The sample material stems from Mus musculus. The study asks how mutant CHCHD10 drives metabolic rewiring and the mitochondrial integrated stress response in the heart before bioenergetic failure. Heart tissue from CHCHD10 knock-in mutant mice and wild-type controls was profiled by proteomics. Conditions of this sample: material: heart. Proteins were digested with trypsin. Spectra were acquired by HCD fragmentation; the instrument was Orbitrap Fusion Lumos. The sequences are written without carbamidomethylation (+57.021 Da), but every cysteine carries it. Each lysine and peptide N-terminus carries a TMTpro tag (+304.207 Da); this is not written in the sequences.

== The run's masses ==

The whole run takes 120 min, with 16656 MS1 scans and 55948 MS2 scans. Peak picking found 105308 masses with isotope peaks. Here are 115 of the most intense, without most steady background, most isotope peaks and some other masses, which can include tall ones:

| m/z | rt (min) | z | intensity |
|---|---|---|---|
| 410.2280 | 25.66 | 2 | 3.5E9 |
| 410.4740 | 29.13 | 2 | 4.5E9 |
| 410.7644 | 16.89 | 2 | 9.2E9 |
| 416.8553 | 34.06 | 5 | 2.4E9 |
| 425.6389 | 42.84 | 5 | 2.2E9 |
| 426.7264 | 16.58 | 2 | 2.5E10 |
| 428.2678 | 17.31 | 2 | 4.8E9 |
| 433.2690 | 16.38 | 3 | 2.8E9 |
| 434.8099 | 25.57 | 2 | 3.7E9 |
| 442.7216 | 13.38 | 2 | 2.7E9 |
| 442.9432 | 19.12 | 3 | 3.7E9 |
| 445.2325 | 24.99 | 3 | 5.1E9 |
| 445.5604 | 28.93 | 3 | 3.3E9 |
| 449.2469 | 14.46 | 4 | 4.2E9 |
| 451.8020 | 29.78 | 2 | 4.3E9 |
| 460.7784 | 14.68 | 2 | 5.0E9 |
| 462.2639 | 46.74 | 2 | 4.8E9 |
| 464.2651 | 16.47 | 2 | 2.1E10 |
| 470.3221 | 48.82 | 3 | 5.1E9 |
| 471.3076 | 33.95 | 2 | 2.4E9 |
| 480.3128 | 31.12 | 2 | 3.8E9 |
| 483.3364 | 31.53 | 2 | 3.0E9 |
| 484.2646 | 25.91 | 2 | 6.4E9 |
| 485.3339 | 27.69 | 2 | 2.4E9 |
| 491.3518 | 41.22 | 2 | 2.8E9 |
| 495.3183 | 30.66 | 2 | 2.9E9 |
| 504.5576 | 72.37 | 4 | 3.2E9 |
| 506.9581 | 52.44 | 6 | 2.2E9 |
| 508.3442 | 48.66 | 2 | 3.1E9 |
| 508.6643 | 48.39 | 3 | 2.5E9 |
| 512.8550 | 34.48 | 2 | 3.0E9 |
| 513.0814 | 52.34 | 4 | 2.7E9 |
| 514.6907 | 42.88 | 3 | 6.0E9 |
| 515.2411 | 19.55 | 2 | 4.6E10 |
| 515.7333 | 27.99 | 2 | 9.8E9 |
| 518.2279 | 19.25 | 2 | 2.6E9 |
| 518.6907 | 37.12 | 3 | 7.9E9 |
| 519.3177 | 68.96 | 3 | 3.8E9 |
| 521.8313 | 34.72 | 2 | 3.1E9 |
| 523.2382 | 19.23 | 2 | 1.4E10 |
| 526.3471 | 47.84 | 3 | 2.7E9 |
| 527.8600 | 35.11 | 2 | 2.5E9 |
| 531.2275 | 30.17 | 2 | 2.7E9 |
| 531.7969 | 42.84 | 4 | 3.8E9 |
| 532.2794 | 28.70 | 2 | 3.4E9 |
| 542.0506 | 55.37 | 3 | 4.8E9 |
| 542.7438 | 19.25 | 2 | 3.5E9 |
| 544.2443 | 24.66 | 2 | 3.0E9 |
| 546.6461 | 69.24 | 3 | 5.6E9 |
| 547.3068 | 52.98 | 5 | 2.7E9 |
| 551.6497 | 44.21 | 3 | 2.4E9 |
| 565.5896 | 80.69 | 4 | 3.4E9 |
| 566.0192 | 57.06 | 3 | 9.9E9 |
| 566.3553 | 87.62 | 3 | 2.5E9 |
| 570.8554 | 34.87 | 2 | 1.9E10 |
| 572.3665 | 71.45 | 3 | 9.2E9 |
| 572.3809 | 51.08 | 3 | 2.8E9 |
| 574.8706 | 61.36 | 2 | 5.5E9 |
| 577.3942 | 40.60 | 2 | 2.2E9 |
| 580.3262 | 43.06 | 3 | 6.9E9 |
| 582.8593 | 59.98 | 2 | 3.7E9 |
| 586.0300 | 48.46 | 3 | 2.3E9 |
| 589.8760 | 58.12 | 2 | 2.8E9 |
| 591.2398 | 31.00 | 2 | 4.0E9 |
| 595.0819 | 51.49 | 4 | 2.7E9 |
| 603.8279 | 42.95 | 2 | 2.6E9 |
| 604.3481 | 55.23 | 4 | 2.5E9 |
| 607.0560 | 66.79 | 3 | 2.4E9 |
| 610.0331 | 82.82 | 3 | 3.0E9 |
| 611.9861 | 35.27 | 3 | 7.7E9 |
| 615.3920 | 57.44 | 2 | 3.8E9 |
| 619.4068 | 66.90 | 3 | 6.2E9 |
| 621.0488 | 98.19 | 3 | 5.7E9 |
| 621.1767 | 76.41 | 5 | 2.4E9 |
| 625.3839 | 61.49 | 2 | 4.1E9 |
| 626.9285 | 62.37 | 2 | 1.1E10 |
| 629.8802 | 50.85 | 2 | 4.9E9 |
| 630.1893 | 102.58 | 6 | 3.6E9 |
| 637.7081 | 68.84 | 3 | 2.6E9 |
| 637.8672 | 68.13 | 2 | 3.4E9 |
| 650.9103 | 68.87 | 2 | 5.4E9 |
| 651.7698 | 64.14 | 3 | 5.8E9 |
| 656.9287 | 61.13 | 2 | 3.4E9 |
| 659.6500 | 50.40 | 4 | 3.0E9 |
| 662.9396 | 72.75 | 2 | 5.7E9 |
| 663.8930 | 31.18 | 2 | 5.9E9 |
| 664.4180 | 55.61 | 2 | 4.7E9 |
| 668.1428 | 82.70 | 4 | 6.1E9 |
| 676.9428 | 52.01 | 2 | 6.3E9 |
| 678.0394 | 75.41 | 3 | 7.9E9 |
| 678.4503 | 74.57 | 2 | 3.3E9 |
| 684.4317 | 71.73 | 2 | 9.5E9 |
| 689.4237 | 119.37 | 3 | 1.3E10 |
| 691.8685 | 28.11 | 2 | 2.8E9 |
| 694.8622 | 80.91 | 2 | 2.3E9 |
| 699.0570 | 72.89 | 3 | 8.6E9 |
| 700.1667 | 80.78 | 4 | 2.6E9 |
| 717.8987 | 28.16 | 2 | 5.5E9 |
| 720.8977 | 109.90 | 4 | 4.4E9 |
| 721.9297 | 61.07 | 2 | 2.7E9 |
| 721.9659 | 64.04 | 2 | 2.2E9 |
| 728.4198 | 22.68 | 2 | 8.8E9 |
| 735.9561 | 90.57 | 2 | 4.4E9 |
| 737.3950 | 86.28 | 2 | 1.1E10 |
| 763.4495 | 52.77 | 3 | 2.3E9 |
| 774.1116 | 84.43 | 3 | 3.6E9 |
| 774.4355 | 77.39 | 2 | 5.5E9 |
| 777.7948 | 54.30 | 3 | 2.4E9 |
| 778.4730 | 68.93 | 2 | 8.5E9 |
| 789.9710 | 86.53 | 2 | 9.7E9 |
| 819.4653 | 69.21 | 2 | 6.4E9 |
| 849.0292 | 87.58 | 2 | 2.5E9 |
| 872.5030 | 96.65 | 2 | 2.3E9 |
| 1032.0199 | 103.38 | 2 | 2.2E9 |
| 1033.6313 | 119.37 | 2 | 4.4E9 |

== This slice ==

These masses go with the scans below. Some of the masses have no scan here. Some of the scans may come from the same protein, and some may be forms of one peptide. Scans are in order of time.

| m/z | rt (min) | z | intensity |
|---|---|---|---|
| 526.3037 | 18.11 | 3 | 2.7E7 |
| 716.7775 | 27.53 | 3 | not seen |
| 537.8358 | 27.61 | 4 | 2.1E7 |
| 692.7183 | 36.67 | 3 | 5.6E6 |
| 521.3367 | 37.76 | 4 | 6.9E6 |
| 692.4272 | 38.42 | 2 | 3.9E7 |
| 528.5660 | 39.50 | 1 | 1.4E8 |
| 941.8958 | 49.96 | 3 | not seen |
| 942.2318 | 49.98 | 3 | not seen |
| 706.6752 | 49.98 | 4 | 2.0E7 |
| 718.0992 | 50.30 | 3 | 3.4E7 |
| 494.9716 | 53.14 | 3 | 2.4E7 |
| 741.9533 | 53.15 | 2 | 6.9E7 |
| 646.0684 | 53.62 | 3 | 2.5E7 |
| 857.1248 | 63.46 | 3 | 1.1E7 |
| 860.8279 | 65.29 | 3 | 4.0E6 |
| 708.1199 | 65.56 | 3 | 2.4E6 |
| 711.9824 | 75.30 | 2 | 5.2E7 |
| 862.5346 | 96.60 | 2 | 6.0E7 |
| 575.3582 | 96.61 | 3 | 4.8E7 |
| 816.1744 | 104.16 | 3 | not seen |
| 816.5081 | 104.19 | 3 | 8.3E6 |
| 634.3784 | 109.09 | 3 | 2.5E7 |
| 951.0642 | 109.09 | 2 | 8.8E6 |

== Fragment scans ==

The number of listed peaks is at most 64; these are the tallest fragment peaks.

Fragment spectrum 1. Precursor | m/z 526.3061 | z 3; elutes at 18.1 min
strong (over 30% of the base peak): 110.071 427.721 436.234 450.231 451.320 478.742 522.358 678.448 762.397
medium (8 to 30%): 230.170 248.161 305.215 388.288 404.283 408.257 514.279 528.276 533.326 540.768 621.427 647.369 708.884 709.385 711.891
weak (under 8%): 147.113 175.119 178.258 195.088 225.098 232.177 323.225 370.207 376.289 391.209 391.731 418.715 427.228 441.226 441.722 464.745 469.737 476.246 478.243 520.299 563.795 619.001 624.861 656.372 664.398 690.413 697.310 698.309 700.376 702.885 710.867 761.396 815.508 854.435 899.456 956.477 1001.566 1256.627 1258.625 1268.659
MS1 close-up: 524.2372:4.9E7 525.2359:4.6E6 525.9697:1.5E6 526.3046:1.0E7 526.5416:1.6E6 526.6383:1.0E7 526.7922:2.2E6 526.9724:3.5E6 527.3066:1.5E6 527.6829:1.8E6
Assigned peaks:
451.320	y1+
522.358	y2+
621.427	y3+
678.448	y4+
815.508	y5+
408.257	y5++
404.283	b1+
533.326	b2+
647.369	b3+
762.397	b4+
899.456	b5+
450.231	b5++
956.477	b6+
478.742	b6++
528.276	b7++
563.795	b8++
514.279	y7-NH3++
441.226	b5-H2O++
441.722	b5-NH3++
469.737	b6-H2O++
376.289	a1+
520.299	prec-H2O+++
195.088	int HG
110.071	imm H
305.215	cleaved tag
First choice: VENDHGVAK
ID confidence: 99%

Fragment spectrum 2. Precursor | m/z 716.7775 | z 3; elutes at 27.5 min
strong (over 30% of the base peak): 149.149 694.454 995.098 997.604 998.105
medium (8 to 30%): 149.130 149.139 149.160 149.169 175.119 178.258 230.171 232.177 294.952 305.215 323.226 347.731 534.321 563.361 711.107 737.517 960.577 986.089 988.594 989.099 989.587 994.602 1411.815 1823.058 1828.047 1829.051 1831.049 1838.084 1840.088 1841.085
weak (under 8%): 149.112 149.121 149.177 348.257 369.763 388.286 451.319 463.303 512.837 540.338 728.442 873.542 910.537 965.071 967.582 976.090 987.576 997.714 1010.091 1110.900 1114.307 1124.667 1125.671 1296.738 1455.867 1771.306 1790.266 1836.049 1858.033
Assigned peaks:
175.119	y1+
694.454	y3+
347.731	y3++
910.537	y5+
1124.667	y7+
1411.815	y10+
737.517	b1+
463.303	b3++
512.837	b4++
563.361	b5++
711.107	prec-NH3+++
305.215	cleaved tag
1125.671	y7+ isotope
First choice: KSTVTITDSKR
ID confidence: 90%

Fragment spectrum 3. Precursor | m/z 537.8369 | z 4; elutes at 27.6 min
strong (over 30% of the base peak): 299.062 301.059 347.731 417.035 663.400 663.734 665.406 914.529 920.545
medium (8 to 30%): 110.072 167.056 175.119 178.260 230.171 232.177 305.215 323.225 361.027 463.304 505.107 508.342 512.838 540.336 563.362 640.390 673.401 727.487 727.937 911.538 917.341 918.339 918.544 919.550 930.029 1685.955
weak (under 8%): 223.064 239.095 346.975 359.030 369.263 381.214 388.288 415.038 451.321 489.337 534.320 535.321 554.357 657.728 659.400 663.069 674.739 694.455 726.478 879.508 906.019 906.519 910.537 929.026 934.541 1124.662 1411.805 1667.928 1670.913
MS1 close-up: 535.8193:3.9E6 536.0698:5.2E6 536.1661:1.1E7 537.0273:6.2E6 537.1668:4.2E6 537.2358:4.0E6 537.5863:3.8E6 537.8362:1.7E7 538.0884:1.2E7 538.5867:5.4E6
Same neutral mass as scan 2, at another charge and at about the same time. Recurring here: scan 2's b4++, b5++, y1+, y3+, y3++, y5+, y7+ and y10+.
Assigned peaks:
175.119	y1+
694.455	y3+
347.731	y3++
910.537	y5+
1124.662	y7+
1411.805	y10+
369.263	b1++
463.304	b3++
512.838	b4++
563.362	b5++
727.937	b8++
554.357	b5-H2O++
305.215	cleaved tag
First choice: KSTVTITDSKR
ID confidence: 90%

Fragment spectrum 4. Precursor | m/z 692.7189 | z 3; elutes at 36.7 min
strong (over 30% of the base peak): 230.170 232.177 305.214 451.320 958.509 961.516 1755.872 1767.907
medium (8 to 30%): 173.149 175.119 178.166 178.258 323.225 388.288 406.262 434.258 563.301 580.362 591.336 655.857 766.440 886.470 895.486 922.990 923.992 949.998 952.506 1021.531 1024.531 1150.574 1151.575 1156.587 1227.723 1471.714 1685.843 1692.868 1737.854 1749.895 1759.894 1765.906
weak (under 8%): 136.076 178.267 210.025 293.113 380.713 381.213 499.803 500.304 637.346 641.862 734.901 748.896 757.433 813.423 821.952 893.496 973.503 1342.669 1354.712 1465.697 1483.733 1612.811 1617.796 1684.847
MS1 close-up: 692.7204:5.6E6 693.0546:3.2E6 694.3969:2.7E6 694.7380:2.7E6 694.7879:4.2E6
Assigned peaks:
451.320	y1+
580.362	y2+
766.440	y3+
895.486	y4+
1024.531	y5+
757.433	y7++
821.952	y8++
434.258	b1+
563.301	b2+
591.336	b5++
655.857	b6++
748.896	b7++
813.423	b8++
406.262	a1+
305.214	cleaved tag
First choice: EEGKEEWEK
ID confidence: 99%

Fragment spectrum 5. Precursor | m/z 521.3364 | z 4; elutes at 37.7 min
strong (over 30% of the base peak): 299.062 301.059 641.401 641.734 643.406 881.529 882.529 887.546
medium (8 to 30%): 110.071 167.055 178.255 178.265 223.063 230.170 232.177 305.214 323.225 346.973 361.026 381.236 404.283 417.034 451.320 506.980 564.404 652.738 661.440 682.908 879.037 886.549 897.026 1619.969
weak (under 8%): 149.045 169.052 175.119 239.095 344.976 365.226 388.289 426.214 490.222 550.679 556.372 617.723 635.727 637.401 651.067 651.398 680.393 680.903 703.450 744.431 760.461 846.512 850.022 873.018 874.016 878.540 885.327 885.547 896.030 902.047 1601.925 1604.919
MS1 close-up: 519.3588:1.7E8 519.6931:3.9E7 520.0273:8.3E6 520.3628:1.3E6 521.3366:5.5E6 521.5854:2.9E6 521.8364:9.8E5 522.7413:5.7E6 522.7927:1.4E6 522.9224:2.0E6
Assigned peaks:
451.320	y1+
564.404	y2+
556.372	y4++
661.440	y6++
404.283	b1+
381.236	b4++
506.980	b8+++
744.431	b4-NH3+
305.214	cleaved tag
First choice: VNSRPIKDLK
ID confidence: 90%

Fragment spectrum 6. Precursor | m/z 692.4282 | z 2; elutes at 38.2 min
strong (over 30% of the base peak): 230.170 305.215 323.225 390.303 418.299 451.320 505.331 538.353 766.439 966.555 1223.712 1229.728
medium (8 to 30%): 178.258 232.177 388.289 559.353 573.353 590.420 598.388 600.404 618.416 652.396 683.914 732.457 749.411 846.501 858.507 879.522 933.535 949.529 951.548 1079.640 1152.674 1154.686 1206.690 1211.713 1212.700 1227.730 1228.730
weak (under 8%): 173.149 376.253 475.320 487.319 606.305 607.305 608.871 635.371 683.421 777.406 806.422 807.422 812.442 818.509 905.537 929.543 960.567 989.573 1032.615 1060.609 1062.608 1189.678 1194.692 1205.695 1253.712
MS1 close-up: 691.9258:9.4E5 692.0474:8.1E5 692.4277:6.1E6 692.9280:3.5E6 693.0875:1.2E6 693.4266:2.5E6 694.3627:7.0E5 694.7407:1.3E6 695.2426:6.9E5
Assigned peaks:
451.320	y1+
538.353	y2+
652.396	y3+
766.439	y4+
879.522	y5+
966.555	y6+
418.299	b1+
505.331	b2+
618.416	b3+
732.457	b4+
846.501	b5+
933.535	b6+
635.371	y3-NH3+
749.411	y4-NH3+
949.529	y6-NH3+
487.319	b2-H2O+
600.404	b3-H2O+
390.303	a1+
590.420	a3+
818.509	a5+
905.537	a6+
683.421	prec-H2O++
683.914	prec-NH3++
305.215	cleaved tag
First choice: LSINNSK
ID confidence: 98%

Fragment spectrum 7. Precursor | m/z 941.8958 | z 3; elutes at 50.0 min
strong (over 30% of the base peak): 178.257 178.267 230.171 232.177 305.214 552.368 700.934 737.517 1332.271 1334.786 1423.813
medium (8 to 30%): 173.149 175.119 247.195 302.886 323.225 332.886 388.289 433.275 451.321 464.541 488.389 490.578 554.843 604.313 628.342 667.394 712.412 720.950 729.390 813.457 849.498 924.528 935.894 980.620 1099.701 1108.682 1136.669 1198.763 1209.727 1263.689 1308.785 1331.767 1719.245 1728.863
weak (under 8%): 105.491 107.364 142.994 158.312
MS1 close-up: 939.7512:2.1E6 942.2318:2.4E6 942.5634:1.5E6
Assigned peaks:
451.321	y1+
552.368	y2+
667.394	y3+
1099.701	y4+
1198.763	y5+
700.934	y7++
737.517	b1+
980.620	b3+
1108.682	b4+
554.843	b4++
1209.727	b5+
1308.785	b6+
1423.813	b7+
712.412	b7++
813.457	b9++
1136.669	b12++
849.498	y10-H2O++
935.894	prec-H2O+++
305.214	cleaved tag
First choice: KGWQTVDTTVKDTK
ID confidence: 99%

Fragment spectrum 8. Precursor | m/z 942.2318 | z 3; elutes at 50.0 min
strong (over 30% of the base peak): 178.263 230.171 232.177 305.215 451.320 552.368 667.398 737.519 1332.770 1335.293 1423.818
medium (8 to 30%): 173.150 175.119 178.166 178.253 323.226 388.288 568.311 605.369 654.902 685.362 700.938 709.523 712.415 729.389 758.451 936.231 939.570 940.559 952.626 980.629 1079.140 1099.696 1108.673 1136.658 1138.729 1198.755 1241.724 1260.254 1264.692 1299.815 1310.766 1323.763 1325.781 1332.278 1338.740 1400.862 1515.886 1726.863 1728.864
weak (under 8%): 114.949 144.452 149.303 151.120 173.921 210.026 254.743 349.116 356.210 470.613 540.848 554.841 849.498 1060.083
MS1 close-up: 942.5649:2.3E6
Assigned peaks:
451.320	y1+
552.368	y2+
667.398	y3+
1099.696	y4+
1198.755	y5+
1299.815	y6+
1400.862	y7+
700.938	y7++
1515.886	y8+
758.451	y8++
737.519	b1+
980.629	b3+
1108.673	b4+
554.841	b4++
605.369	b5++
654.902	b6++
1423.818	b7+
712.415	b7++
1079.140	b11++
1136.658	b12++
849.498	y10-H2O++
709.523	a1+
952.626	a3+
936.231	prec-NH3+++
305.215	cleaved tag
First choice: KGWQTVDTTVKDTK as its M+1 isotope
ID confidence: 99%

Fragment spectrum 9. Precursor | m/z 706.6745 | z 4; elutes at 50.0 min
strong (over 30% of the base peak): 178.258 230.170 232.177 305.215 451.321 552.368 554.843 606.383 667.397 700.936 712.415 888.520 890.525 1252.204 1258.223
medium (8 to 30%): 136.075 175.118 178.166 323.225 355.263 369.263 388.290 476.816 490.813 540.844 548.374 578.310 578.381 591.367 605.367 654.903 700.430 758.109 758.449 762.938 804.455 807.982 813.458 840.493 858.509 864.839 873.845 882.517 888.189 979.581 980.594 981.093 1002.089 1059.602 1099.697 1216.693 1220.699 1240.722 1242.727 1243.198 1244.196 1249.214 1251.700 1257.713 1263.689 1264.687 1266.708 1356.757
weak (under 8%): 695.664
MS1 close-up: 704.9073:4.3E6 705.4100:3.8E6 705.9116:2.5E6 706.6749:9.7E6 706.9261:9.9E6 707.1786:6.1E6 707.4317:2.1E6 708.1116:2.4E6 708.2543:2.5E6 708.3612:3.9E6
The same neutral mass as scan 7, at another charge and at about the same time. Shared peaks include that scan's b4++, b7++, b9++, y1+, y2+, y3+, y4+ and y7++.
Assigned peaks:
451.321	y1+
552.368	y2+
667.397	y3+
1099.697	y4+
700.936	y7++
758.449	y8++
807.982	y9++
858.509	y10++
369.263	b1++
490.813	b3++
554.843	b4++
605.367	b5++
654.903	b6++
712.415	b7++
762.938	b8++
813.458	b9++
758.109	b12+++
804.455	b9-H2O++
305.215	cleaved tag
First choice: KGWQTVDTTVKDTK
ID confidence: 99%

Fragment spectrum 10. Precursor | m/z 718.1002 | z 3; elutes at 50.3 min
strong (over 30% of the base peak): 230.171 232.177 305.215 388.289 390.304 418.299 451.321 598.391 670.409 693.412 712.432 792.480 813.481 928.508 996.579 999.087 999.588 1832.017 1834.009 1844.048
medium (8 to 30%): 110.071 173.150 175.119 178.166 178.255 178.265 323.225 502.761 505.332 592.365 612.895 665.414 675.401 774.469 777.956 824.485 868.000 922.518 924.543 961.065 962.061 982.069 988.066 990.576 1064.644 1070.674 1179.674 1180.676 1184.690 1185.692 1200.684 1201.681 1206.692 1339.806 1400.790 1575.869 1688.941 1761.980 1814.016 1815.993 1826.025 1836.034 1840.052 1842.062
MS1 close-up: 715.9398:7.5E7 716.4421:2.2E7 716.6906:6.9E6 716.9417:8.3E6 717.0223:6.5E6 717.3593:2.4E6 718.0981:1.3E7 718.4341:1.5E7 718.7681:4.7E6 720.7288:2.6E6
Assigned peaks:
451.321	y1+
598.391	y2+
712.432	y3+
813.481	y4+
928.508	y5+
824.485	y9++
868.000	y10++
418.299	b1+
505.332	b2+
592.365	b3+
693.412	b4+
792.480	b5+
612.895	b6++
1339.806	b7+
670.409	b7++
777.956	b9++
675.401	b4-H2O+
774.469	b5-H2O+
390.304	a1+
665.414	a4+
305.215	cleaved tag
First choice: LSSTVKDTNFK
ID confidence: 99%

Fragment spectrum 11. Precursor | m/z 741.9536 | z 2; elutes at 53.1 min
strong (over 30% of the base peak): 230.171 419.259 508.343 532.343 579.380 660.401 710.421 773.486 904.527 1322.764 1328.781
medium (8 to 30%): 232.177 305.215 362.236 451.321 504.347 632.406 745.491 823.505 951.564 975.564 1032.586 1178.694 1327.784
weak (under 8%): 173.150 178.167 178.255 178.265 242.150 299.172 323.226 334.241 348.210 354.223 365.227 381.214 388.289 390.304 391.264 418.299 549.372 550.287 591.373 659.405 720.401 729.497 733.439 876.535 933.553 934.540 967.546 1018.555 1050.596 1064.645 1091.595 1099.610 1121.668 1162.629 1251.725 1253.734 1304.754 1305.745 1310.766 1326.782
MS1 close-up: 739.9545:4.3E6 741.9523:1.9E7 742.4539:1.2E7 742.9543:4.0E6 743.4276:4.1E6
Assigned peaks:
451.321	y1+
508.343	y2+
579.380	y3+
710.421	y4+
823.505	y5+
951.564	y6+
1064.645	y7+
1121.668	y8+
362.236	b1+
419.259	b2+
532.343	b3+
660.401	b4+
773.486	b5+
904.527	b6+
975.564	b7+
1032.586	b8+
934.540	y6-NH3+
334.241	a1+
391.264	a2+
504.347	a3+
632.406	a4+
745.491	a5+
876.535	a6+
733.439	prec-NH3++
242.150	int IQ
299.172	int GIQ
305.215	cleaved tag
First choice: GGIQIMAGK
ID confidence: 99%

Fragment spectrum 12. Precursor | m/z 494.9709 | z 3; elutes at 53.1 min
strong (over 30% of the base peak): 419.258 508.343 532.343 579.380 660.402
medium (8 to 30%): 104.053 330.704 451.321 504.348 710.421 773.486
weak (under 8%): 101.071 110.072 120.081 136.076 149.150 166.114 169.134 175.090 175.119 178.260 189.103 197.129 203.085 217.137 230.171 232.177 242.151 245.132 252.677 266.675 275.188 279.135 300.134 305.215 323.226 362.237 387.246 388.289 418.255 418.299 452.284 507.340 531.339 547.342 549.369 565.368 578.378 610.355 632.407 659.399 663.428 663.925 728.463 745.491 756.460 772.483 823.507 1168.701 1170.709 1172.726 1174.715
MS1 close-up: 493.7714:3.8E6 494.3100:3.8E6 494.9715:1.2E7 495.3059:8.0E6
The same neutral mass as scan 11, at another charge and at about the same time. The peaks in common include scan 11's b3+, b4+, b5+, y1+, y2+, y3+, y4+ and y5+.
Assigned peaks:
451.321	y1+
508.343	y2+
579.380	y3+
710.421	y4+
823.507	y5+
362.237	b1+
419.258	b2+
532.343	b3+
660.402	b4+
773.486	b5+
756.460	b5-NH3+
504.348	a3+
632.407	a4+
745.491	a5+
175.090	int MA-CO
203.085	int MA
217.137	int IM-CO
242.151	int IQ
245.132	int IM
101.071	imm Q
104.053	imm M
305.215	cleaved tag
First choice: GGIQIMAGK
ID confidence: 99%

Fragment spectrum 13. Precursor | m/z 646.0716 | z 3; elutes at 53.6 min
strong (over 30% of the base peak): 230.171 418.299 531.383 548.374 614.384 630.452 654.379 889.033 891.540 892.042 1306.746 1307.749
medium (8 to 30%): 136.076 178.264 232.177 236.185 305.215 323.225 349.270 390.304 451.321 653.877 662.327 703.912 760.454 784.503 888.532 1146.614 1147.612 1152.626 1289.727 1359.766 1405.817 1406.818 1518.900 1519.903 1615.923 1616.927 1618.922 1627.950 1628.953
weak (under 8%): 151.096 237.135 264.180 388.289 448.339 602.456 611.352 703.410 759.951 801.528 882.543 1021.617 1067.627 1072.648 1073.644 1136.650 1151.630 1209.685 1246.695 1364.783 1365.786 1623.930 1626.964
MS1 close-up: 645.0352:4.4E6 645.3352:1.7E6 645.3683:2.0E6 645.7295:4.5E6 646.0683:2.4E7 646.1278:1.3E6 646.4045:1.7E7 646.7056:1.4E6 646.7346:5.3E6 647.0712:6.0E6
Assigned peaks:
451.321	y1+
548.374	y2+
801.528	y4+
1021.617	y6+
1209.685	y8+
1306.746	y9+
653.877	y9++
1405.817	y10+
703.410	y10++
1518.900	y11+
759.951	y11++
418.299	b1+
531.383	b2+
630.452	b3+
784.503	y4-NH3+
1289.727	y9-NH3+
390.304	a1+
602.456	a3+
136.076	imm Y
305.215	cleaved tag
654.379	y9++ isotope
1307.749	y9+ isotope
1406.818	y10+ isotope
1519.903	y11+ isotope
First choice: ILVPSTGYPRPK
ID confidence: 99%

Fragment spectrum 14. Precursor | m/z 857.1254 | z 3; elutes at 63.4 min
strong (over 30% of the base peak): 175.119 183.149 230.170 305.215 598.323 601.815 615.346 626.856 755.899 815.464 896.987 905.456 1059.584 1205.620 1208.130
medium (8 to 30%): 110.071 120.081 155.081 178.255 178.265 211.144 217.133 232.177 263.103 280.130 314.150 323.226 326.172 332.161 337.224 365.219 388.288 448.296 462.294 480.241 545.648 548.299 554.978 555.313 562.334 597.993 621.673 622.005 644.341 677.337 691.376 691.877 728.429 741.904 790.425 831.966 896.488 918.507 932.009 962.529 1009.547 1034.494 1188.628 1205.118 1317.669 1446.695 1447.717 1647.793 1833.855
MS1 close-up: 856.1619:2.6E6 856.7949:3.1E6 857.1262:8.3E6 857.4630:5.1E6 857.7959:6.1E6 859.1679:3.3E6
Assigned peaks:
175.119	y1+
615.346	y5+
728.429	y6+
815.464	y7+
962.529	y8+
1059.584	y9+
1188.628	y10+
1317.669	y11+
462.294	b3++
562.334	b5++
626.856	b6++
691.376	b7++
755.899	b8++
598.323	y5-NH3+
314.150	int PFS-H2O
332.161	int PFS
120.081	imm F
305.215	cleaved tag
691.877	b7++ isotope
First choice: KGEAEEEEPFSLPLTER
ID confidence: 99%

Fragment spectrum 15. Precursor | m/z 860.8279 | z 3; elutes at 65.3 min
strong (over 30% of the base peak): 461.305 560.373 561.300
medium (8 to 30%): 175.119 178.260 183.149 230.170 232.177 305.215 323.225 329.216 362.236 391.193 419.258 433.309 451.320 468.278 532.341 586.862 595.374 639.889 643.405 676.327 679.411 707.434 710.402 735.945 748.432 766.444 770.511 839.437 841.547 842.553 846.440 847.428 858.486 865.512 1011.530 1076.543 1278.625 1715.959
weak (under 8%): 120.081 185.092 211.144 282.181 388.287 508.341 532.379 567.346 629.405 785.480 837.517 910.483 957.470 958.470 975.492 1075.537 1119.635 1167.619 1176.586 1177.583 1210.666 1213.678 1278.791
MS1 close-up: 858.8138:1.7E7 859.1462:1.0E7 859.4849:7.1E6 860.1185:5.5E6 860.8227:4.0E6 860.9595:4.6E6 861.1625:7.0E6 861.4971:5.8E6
Assigned peaks:
175.119	y1+
639.889	y9++
1715.959	y14+
858.486	y14++
419.258	b1+
532.341	b2+
679.411	b3+
766.444	b4+
865.512	b5+
748.432	b4-H2O+
837.517	a5+
120.081	imm F
305.215	cleaved tag
First choice: NLFSVPGAPDKPTVSSVTR
ID confidence: 90%

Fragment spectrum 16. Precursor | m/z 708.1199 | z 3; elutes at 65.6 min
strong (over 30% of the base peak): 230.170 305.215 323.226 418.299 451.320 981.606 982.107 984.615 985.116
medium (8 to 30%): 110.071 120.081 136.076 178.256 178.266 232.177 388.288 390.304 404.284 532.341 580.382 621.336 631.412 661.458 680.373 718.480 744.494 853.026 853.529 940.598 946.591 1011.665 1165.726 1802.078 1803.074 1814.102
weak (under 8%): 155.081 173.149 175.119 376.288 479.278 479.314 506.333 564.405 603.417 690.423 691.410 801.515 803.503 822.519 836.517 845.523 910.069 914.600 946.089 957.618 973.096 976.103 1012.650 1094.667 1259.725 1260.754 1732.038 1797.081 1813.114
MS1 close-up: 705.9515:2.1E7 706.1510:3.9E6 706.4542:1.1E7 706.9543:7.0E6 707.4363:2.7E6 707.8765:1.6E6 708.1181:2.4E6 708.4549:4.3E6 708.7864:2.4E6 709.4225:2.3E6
Assigned peaks:
451.320	y1+
564.405	y2+
661.458	y3+
718.480	y4+
914.600	y6+
506.333	y7++
1165.726	y9+
853.026	y14++
418.299	b1+
532.341	b2+
631.412	b3+
744.494	b4+
801.515	b5+
957.618	b6+
479.314	b6++
836.517	b14++
940.598	b6-NH3+
1094.667	b8-NH3+
390.304	a1+
603.417	a3+
305.215	cleaved tag
853.529	y14++ isotope
First choice: LNVLGRPGPPVGPIK
ID confidence: 99%

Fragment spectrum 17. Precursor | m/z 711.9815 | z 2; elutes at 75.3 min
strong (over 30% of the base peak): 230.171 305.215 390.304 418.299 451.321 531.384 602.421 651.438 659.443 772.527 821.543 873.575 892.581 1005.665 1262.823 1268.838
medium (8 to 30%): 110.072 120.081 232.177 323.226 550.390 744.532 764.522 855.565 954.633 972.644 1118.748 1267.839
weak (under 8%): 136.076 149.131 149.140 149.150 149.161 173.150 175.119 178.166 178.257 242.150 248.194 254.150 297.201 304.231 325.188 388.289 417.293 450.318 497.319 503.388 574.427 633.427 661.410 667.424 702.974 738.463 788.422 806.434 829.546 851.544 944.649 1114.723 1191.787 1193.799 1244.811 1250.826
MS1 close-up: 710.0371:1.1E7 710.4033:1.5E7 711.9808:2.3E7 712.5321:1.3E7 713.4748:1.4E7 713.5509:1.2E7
Assigned peaks:
451.321	y1+
550.390	y2+
651.438	y3+
764.522	y4+
821.543	y5+
892.581	y6+
1005.665	y7+
418.299	b1+
531.384	b2+
602.421	b3+
659.443	b4+
772.527	b5+
873.575	b6+
972.644	b7+
633.427	y3-H2O+
855.565	b6-H2O+
954.633	b7-H2O+
390.304	a1+
503.388	a2+
574.427	a3+
744.532	a5+
944.649	a7+
702.974	prec-H2O++
242.150	int LAG
305.215	cleaved tag
First choice: LLAGITVK
ID confidence: 99%

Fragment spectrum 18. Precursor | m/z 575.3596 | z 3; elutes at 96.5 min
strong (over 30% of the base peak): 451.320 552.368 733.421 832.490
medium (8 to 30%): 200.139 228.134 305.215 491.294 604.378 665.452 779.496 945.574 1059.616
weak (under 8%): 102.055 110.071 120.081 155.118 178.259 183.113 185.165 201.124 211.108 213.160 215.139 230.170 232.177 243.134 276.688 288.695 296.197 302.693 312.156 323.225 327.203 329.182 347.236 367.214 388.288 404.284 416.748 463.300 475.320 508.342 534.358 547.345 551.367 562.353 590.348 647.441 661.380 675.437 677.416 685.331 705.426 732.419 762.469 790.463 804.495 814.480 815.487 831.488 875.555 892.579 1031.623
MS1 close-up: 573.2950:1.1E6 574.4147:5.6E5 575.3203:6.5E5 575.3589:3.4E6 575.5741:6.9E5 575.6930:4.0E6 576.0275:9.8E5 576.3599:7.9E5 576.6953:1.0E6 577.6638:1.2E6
Assigned peaks:
451.320	y1+
552.368	y2+
276.688	y2++
665.452	y3+
779.496	y4+
892.579	y5+
491.294	b1+
604.378	b2+
733.421	b3+
832.490	b4+
945.574	b5+
1059.616	b6+
534.358	y2-H2O+
647.441	y3-H2O+
762.469	y4-NH3+
875.555	y5-NH3+
814.480	b4-H2O+
463.300	a1+
705.426	a3+
804.495	a4+
1031.623	a6+
185.165	int VI-CO
200.139	int IN-CO
213.160	int VI
215.139	int IT
228.134	int IN
243.134	int LE
327.203	int VIN
329.182	int NIT
102.055	imm E
305.215	cleaved tag
815.487	b4-H2O+ isotope
First choice: WLEVINITK
ID confidence: 99%

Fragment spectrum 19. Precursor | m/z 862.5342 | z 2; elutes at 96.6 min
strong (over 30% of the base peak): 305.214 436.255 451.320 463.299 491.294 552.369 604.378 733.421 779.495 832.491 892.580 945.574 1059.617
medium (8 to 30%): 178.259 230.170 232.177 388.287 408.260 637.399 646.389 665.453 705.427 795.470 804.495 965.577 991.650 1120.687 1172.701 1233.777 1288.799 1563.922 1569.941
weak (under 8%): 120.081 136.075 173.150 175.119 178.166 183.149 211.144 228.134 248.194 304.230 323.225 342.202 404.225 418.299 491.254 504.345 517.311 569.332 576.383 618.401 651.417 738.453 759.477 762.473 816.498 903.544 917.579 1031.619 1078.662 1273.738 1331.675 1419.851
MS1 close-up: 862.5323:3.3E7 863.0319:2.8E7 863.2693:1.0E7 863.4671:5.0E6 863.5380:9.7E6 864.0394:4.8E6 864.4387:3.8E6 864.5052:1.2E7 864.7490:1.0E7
The same neutral mass as scan 18, in a different charge state and at about the same time. The peaks in common include that scan's b4+, b5+, b6+, y1+, y2+, y3+, y4+ and y5+.
Assigned peaks:
451.320	y1+
552.369	y2+
665.453	y3+
779.495	y4+
892.580	y5+
991.650	y6+
1120.687	y7+
1233.777	y8+
491.294	b1+
604.378	b2+
733.421	b3+
832.491	b4+
945.574	b5+
1059.617	b6+
1172.701	b7+
1273.738	b8+
762.473	y4-NH3+
463.299	a1+
576.383	a2+
705.427	a3+
804.495	a4+
917.579	a5+
1031.619	a6+
228.134	int IN
342.202	int LEV
305.214	cleaved tag
First choice: WLEVINITK
ID confidence: 99%

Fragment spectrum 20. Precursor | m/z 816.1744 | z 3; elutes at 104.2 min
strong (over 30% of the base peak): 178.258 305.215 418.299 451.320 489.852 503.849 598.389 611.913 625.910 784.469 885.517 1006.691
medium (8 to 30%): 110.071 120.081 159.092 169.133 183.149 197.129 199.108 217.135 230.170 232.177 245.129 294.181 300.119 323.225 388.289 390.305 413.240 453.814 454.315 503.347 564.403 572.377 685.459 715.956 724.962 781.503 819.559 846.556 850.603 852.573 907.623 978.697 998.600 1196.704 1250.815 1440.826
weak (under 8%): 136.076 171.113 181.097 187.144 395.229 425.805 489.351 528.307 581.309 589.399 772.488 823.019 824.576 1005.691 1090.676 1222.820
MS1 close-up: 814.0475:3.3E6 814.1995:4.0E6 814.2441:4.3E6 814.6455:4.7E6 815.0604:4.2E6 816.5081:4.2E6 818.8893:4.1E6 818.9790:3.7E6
Assigned peaks:
451.320	y1+
598.389	y2+
784.469	y3+
885.517	y4+
998.600	y5+
1196.704	y7+
1440.826	y9+
418.299	b1+
850.603	b2+
425.805	b2++
907.623	b3+
454.315	b3++
1006.691	b4+
503.849	b4++
1250.815	b6+
625.910	b6++
724.962	b8++
781.503	b9++
715.956	b8-H2O++
823.019	b10-H2O++
390.305	a1+
978.697	a4+
1222.820	a6+
169.133	int VP-CO
171.113	int PT-CO
181.097	int PT-H2O
197.129	int VP
199.108	int PT
217.135	int PF-CO
245.129	int PF
413.240	int PTLT
589.399	int KGV
120.081	imm F
159.092	imm W
305.215	cleaved tag
First choice: IKGVPFPTLTWFK
ID confidence: 99%

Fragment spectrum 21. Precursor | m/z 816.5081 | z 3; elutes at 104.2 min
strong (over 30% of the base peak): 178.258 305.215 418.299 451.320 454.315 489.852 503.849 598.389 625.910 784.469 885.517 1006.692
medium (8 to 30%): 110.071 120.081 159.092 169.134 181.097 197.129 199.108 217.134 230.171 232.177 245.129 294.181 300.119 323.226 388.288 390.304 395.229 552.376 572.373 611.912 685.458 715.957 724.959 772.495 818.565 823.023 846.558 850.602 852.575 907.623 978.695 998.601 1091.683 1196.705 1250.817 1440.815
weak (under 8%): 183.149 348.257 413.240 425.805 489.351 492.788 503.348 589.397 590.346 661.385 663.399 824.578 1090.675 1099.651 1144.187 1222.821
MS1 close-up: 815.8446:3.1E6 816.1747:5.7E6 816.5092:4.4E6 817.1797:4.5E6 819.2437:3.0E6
Assigned peaks:
451.320	y1+
598.389	y2+
784.469	y3+
885.517	y4+
998.601	y5+
1099.651	y6+
1196.705	y7+
1440.815	y9+
418.299	b1+
850.602	b2+
425.805	b2++
907.623	b3+
454.315	b3++
1006.692	b4+
503.849	b4++
552.376	b5++
1250.817	b6+
625.910	b6++
724.959	b8++
590.346	y7-NH3++
715.957	b8-H2O++
772.495	b9-H2O++
823.023	b10-H2O++
390.304	a1+
978.695	a4+
1222.821	a6+
169.134	int VP-CO
181.097	int PT-H2O
197.129	int VP
199.108	int PT
217.134	int PF-CO
245.129	int PF
413.240	int PTLT
589.397	int KGV
120.081	imm F
159.092	imm W
305.215	cleaved tag
First choice: IKGVPFPTLTWFK as its M+1 isotope
ID confidence: 99%

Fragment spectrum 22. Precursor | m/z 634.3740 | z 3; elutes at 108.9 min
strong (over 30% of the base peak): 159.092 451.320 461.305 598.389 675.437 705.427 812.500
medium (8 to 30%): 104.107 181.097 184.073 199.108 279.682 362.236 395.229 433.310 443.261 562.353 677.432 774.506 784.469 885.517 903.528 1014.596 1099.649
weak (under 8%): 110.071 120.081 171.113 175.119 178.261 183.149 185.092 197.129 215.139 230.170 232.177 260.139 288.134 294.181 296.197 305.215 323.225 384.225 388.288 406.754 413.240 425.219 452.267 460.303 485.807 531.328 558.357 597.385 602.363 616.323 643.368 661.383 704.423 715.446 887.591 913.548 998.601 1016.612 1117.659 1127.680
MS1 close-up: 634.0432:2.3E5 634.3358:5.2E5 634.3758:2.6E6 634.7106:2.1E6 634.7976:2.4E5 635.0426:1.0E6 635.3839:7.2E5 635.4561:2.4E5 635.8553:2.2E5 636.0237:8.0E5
Relative to scan 20, this peptide measures about 545.40 Da lighter. Shared peaks include scan 20's y1+, y2+, y3+, y4+ and y5+. Shifted by that mass: scan 20's b6+ to 705.427 (b4+ here).
Assigned peaks:
451.320	y1+
598.389	y2+
784.469	y3+
885.517	y4+
443.261	y4++
998.601	y5+
1099.649	y6+
362.236	b1+
461.305	b2+
558.357	b3+
705.427	b4+
903.528	b6+
1016.612	b7+
1117.659	b8+
384.225	y3-NH3++
433.310	a2+
677.432	a4+
171.113	int PT-CO
181.097	int PT-H2O
197.129	int VP
199.108	int PT
215.139	int TL
260.139	int TW-CO
288.134	int TW
413.240	int PTLT
120.081	imm F
159.092	imm W
305.215	cleaved tag
First choice: GVPFPTLTWFK
ID confidence: 90%
Further peaks fit a co-eluting peptide: SGLLVLTTPLATLAAR, charge 3, m/z 634.40; its peaks: y1+ 175.119, y5+ 531.328, b3+ 562.353, y6+ 602.363, b4+ 675.437, y7+ 715.446, b5+ 774.506, y8+ 812.500, b6+ 887.591, y9+ 913.548, y10+ 1014.596, y11+ 1127.680

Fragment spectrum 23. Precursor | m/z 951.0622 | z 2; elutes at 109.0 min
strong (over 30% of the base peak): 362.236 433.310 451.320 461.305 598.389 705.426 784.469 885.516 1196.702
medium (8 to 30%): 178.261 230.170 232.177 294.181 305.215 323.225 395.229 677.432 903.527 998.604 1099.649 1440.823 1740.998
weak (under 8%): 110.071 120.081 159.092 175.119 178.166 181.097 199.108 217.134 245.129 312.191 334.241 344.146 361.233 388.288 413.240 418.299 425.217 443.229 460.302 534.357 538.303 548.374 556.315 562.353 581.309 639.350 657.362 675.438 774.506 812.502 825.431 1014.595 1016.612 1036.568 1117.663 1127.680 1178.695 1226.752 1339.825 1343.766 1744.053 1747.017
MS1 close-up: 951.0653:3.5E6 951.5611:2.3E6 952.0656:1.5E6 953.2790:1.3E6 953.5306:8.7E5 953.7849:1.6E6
Same neutral mass as scan 22, at another charge and at about the same time. Shared peaks include scan 22's b7+, b8+, y1+, y2+, y3+, y4+, y5+ and y6+.
Assigned peaks:
451.320	y1+
598.389	y2+
784.469	y3+
885.516	y4+
998.604	y5+
1099.649	y6+
1196.702	y7+
1343.766	y8+
1440.823	y9+
362.236	b1+
461.305	b2+
705.426	b4+
903.527	b6+
1016.612	b7+
1117.663	b8+
1178.695	y7-H2O+
334.241	a1+
433.310	a2+
677.432	a4+
181.097	int PT-H2O
199.108	int PT
217.134	int PF-CO
245.129	int PF
294.181	int PTL-H2O
312.191	int PTL
413.240	int PTLT
443.229	int PFPT
556.315	int PFPTL
657.362	int PFPTLT
120.081	imm F
159.092	imm W
305.215	cleaved tag
First choice: GVPFPTLTWFK
ID confidence: 99%
Further peaks fit a co-eluting peptide: SGLLVLTTPLATLAAR, charge 2, m/z 951.09; its peaks: y1+ 175.119, b3+ 562.353, b4+ 675.438, b5+ 774.506, y8+ 812.502, y10+ 1014.595, y11+ 1127.680, y12+ 1226.752, y13+ 1339.825

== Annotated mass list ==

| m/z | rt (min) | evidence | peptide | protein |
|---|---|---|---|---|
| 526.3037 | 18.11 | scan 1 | VENDHGVAK | Ttn |
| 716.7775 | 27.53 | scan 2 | KSTVTITDSKR | Ttn |
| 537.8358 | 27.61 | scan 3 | KSTVTITDSKR | Ttn |
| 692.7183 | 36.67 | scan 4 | EEGKEEWEK | Ttn |
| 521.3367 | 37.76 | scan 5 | VNSRPIKDLK | Ttn |
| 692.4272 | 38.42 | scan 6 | LSINNSK | Ttn |
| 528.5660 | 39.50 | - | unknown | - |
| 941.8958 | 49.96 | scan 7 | KGWQTVDTTVKDTK | Ttn |
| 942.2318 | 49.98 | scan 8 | KGWQTVDTTVKDTK as its M+1 isotope | Ttn |
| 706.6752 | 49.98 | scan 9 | KGWQTVDTTVKDTK | Ttn |
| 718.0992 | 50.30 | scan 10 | LSSTVKDTNFK | Ttn |
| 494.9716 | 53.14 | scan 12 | GGIQIMAGK | Ttn |
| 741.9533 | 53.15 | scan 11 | GGIQIMAGK | Ttn |
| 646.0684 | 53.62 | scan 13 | ILVPSTGYPRPK | Ttn |
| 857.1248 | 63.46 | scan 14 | KGEAEEEEPFSLPLTER | Ttn |
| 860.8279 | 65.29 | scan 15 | NLFSVPGAPDKPTVSSVTR | Ttn |
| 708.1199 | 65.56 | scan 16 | LNVLGRPGPPVGPIK | Ttn |
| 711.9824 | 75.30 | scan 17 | LLAGITVK | Ttn |
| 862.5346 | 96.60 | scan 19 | WLEVINITK | Ttn |
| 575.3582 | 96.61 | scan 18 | WLEVINITK | Ttn |
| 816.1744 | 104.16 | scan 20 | IKGVPFPTLTWFK | Ttn |
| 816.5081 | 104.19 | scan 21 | IKGVPFPTLTWFK as its M+1 isotope | Ttn |
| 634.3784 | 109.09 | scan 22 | GVPFPTLTWFK | Ttn |
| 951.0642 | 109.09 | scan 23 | GVPFPTLTWFK | Ttn |

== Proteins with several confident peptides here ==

- Scans 1, 2, 3, 4, 5, 6, 7, 8, 9, 10, 11, 12, 13, 14, 15, 16, 17, 18, 19, 20, 21, 22 and 23: 16 peptides of Titin (Ttn, A2ASS6). These scans cover residues 15203-15214, 15485-15492, 15534-15544, 15622-15632, 15878-15886, 15917-15930, 16123-16132, 16526-16549, 16572-16580, 16901-16909, 17929-17941, 18000-18014, 18101-18119 and 18250-18258 of its 35213 residues.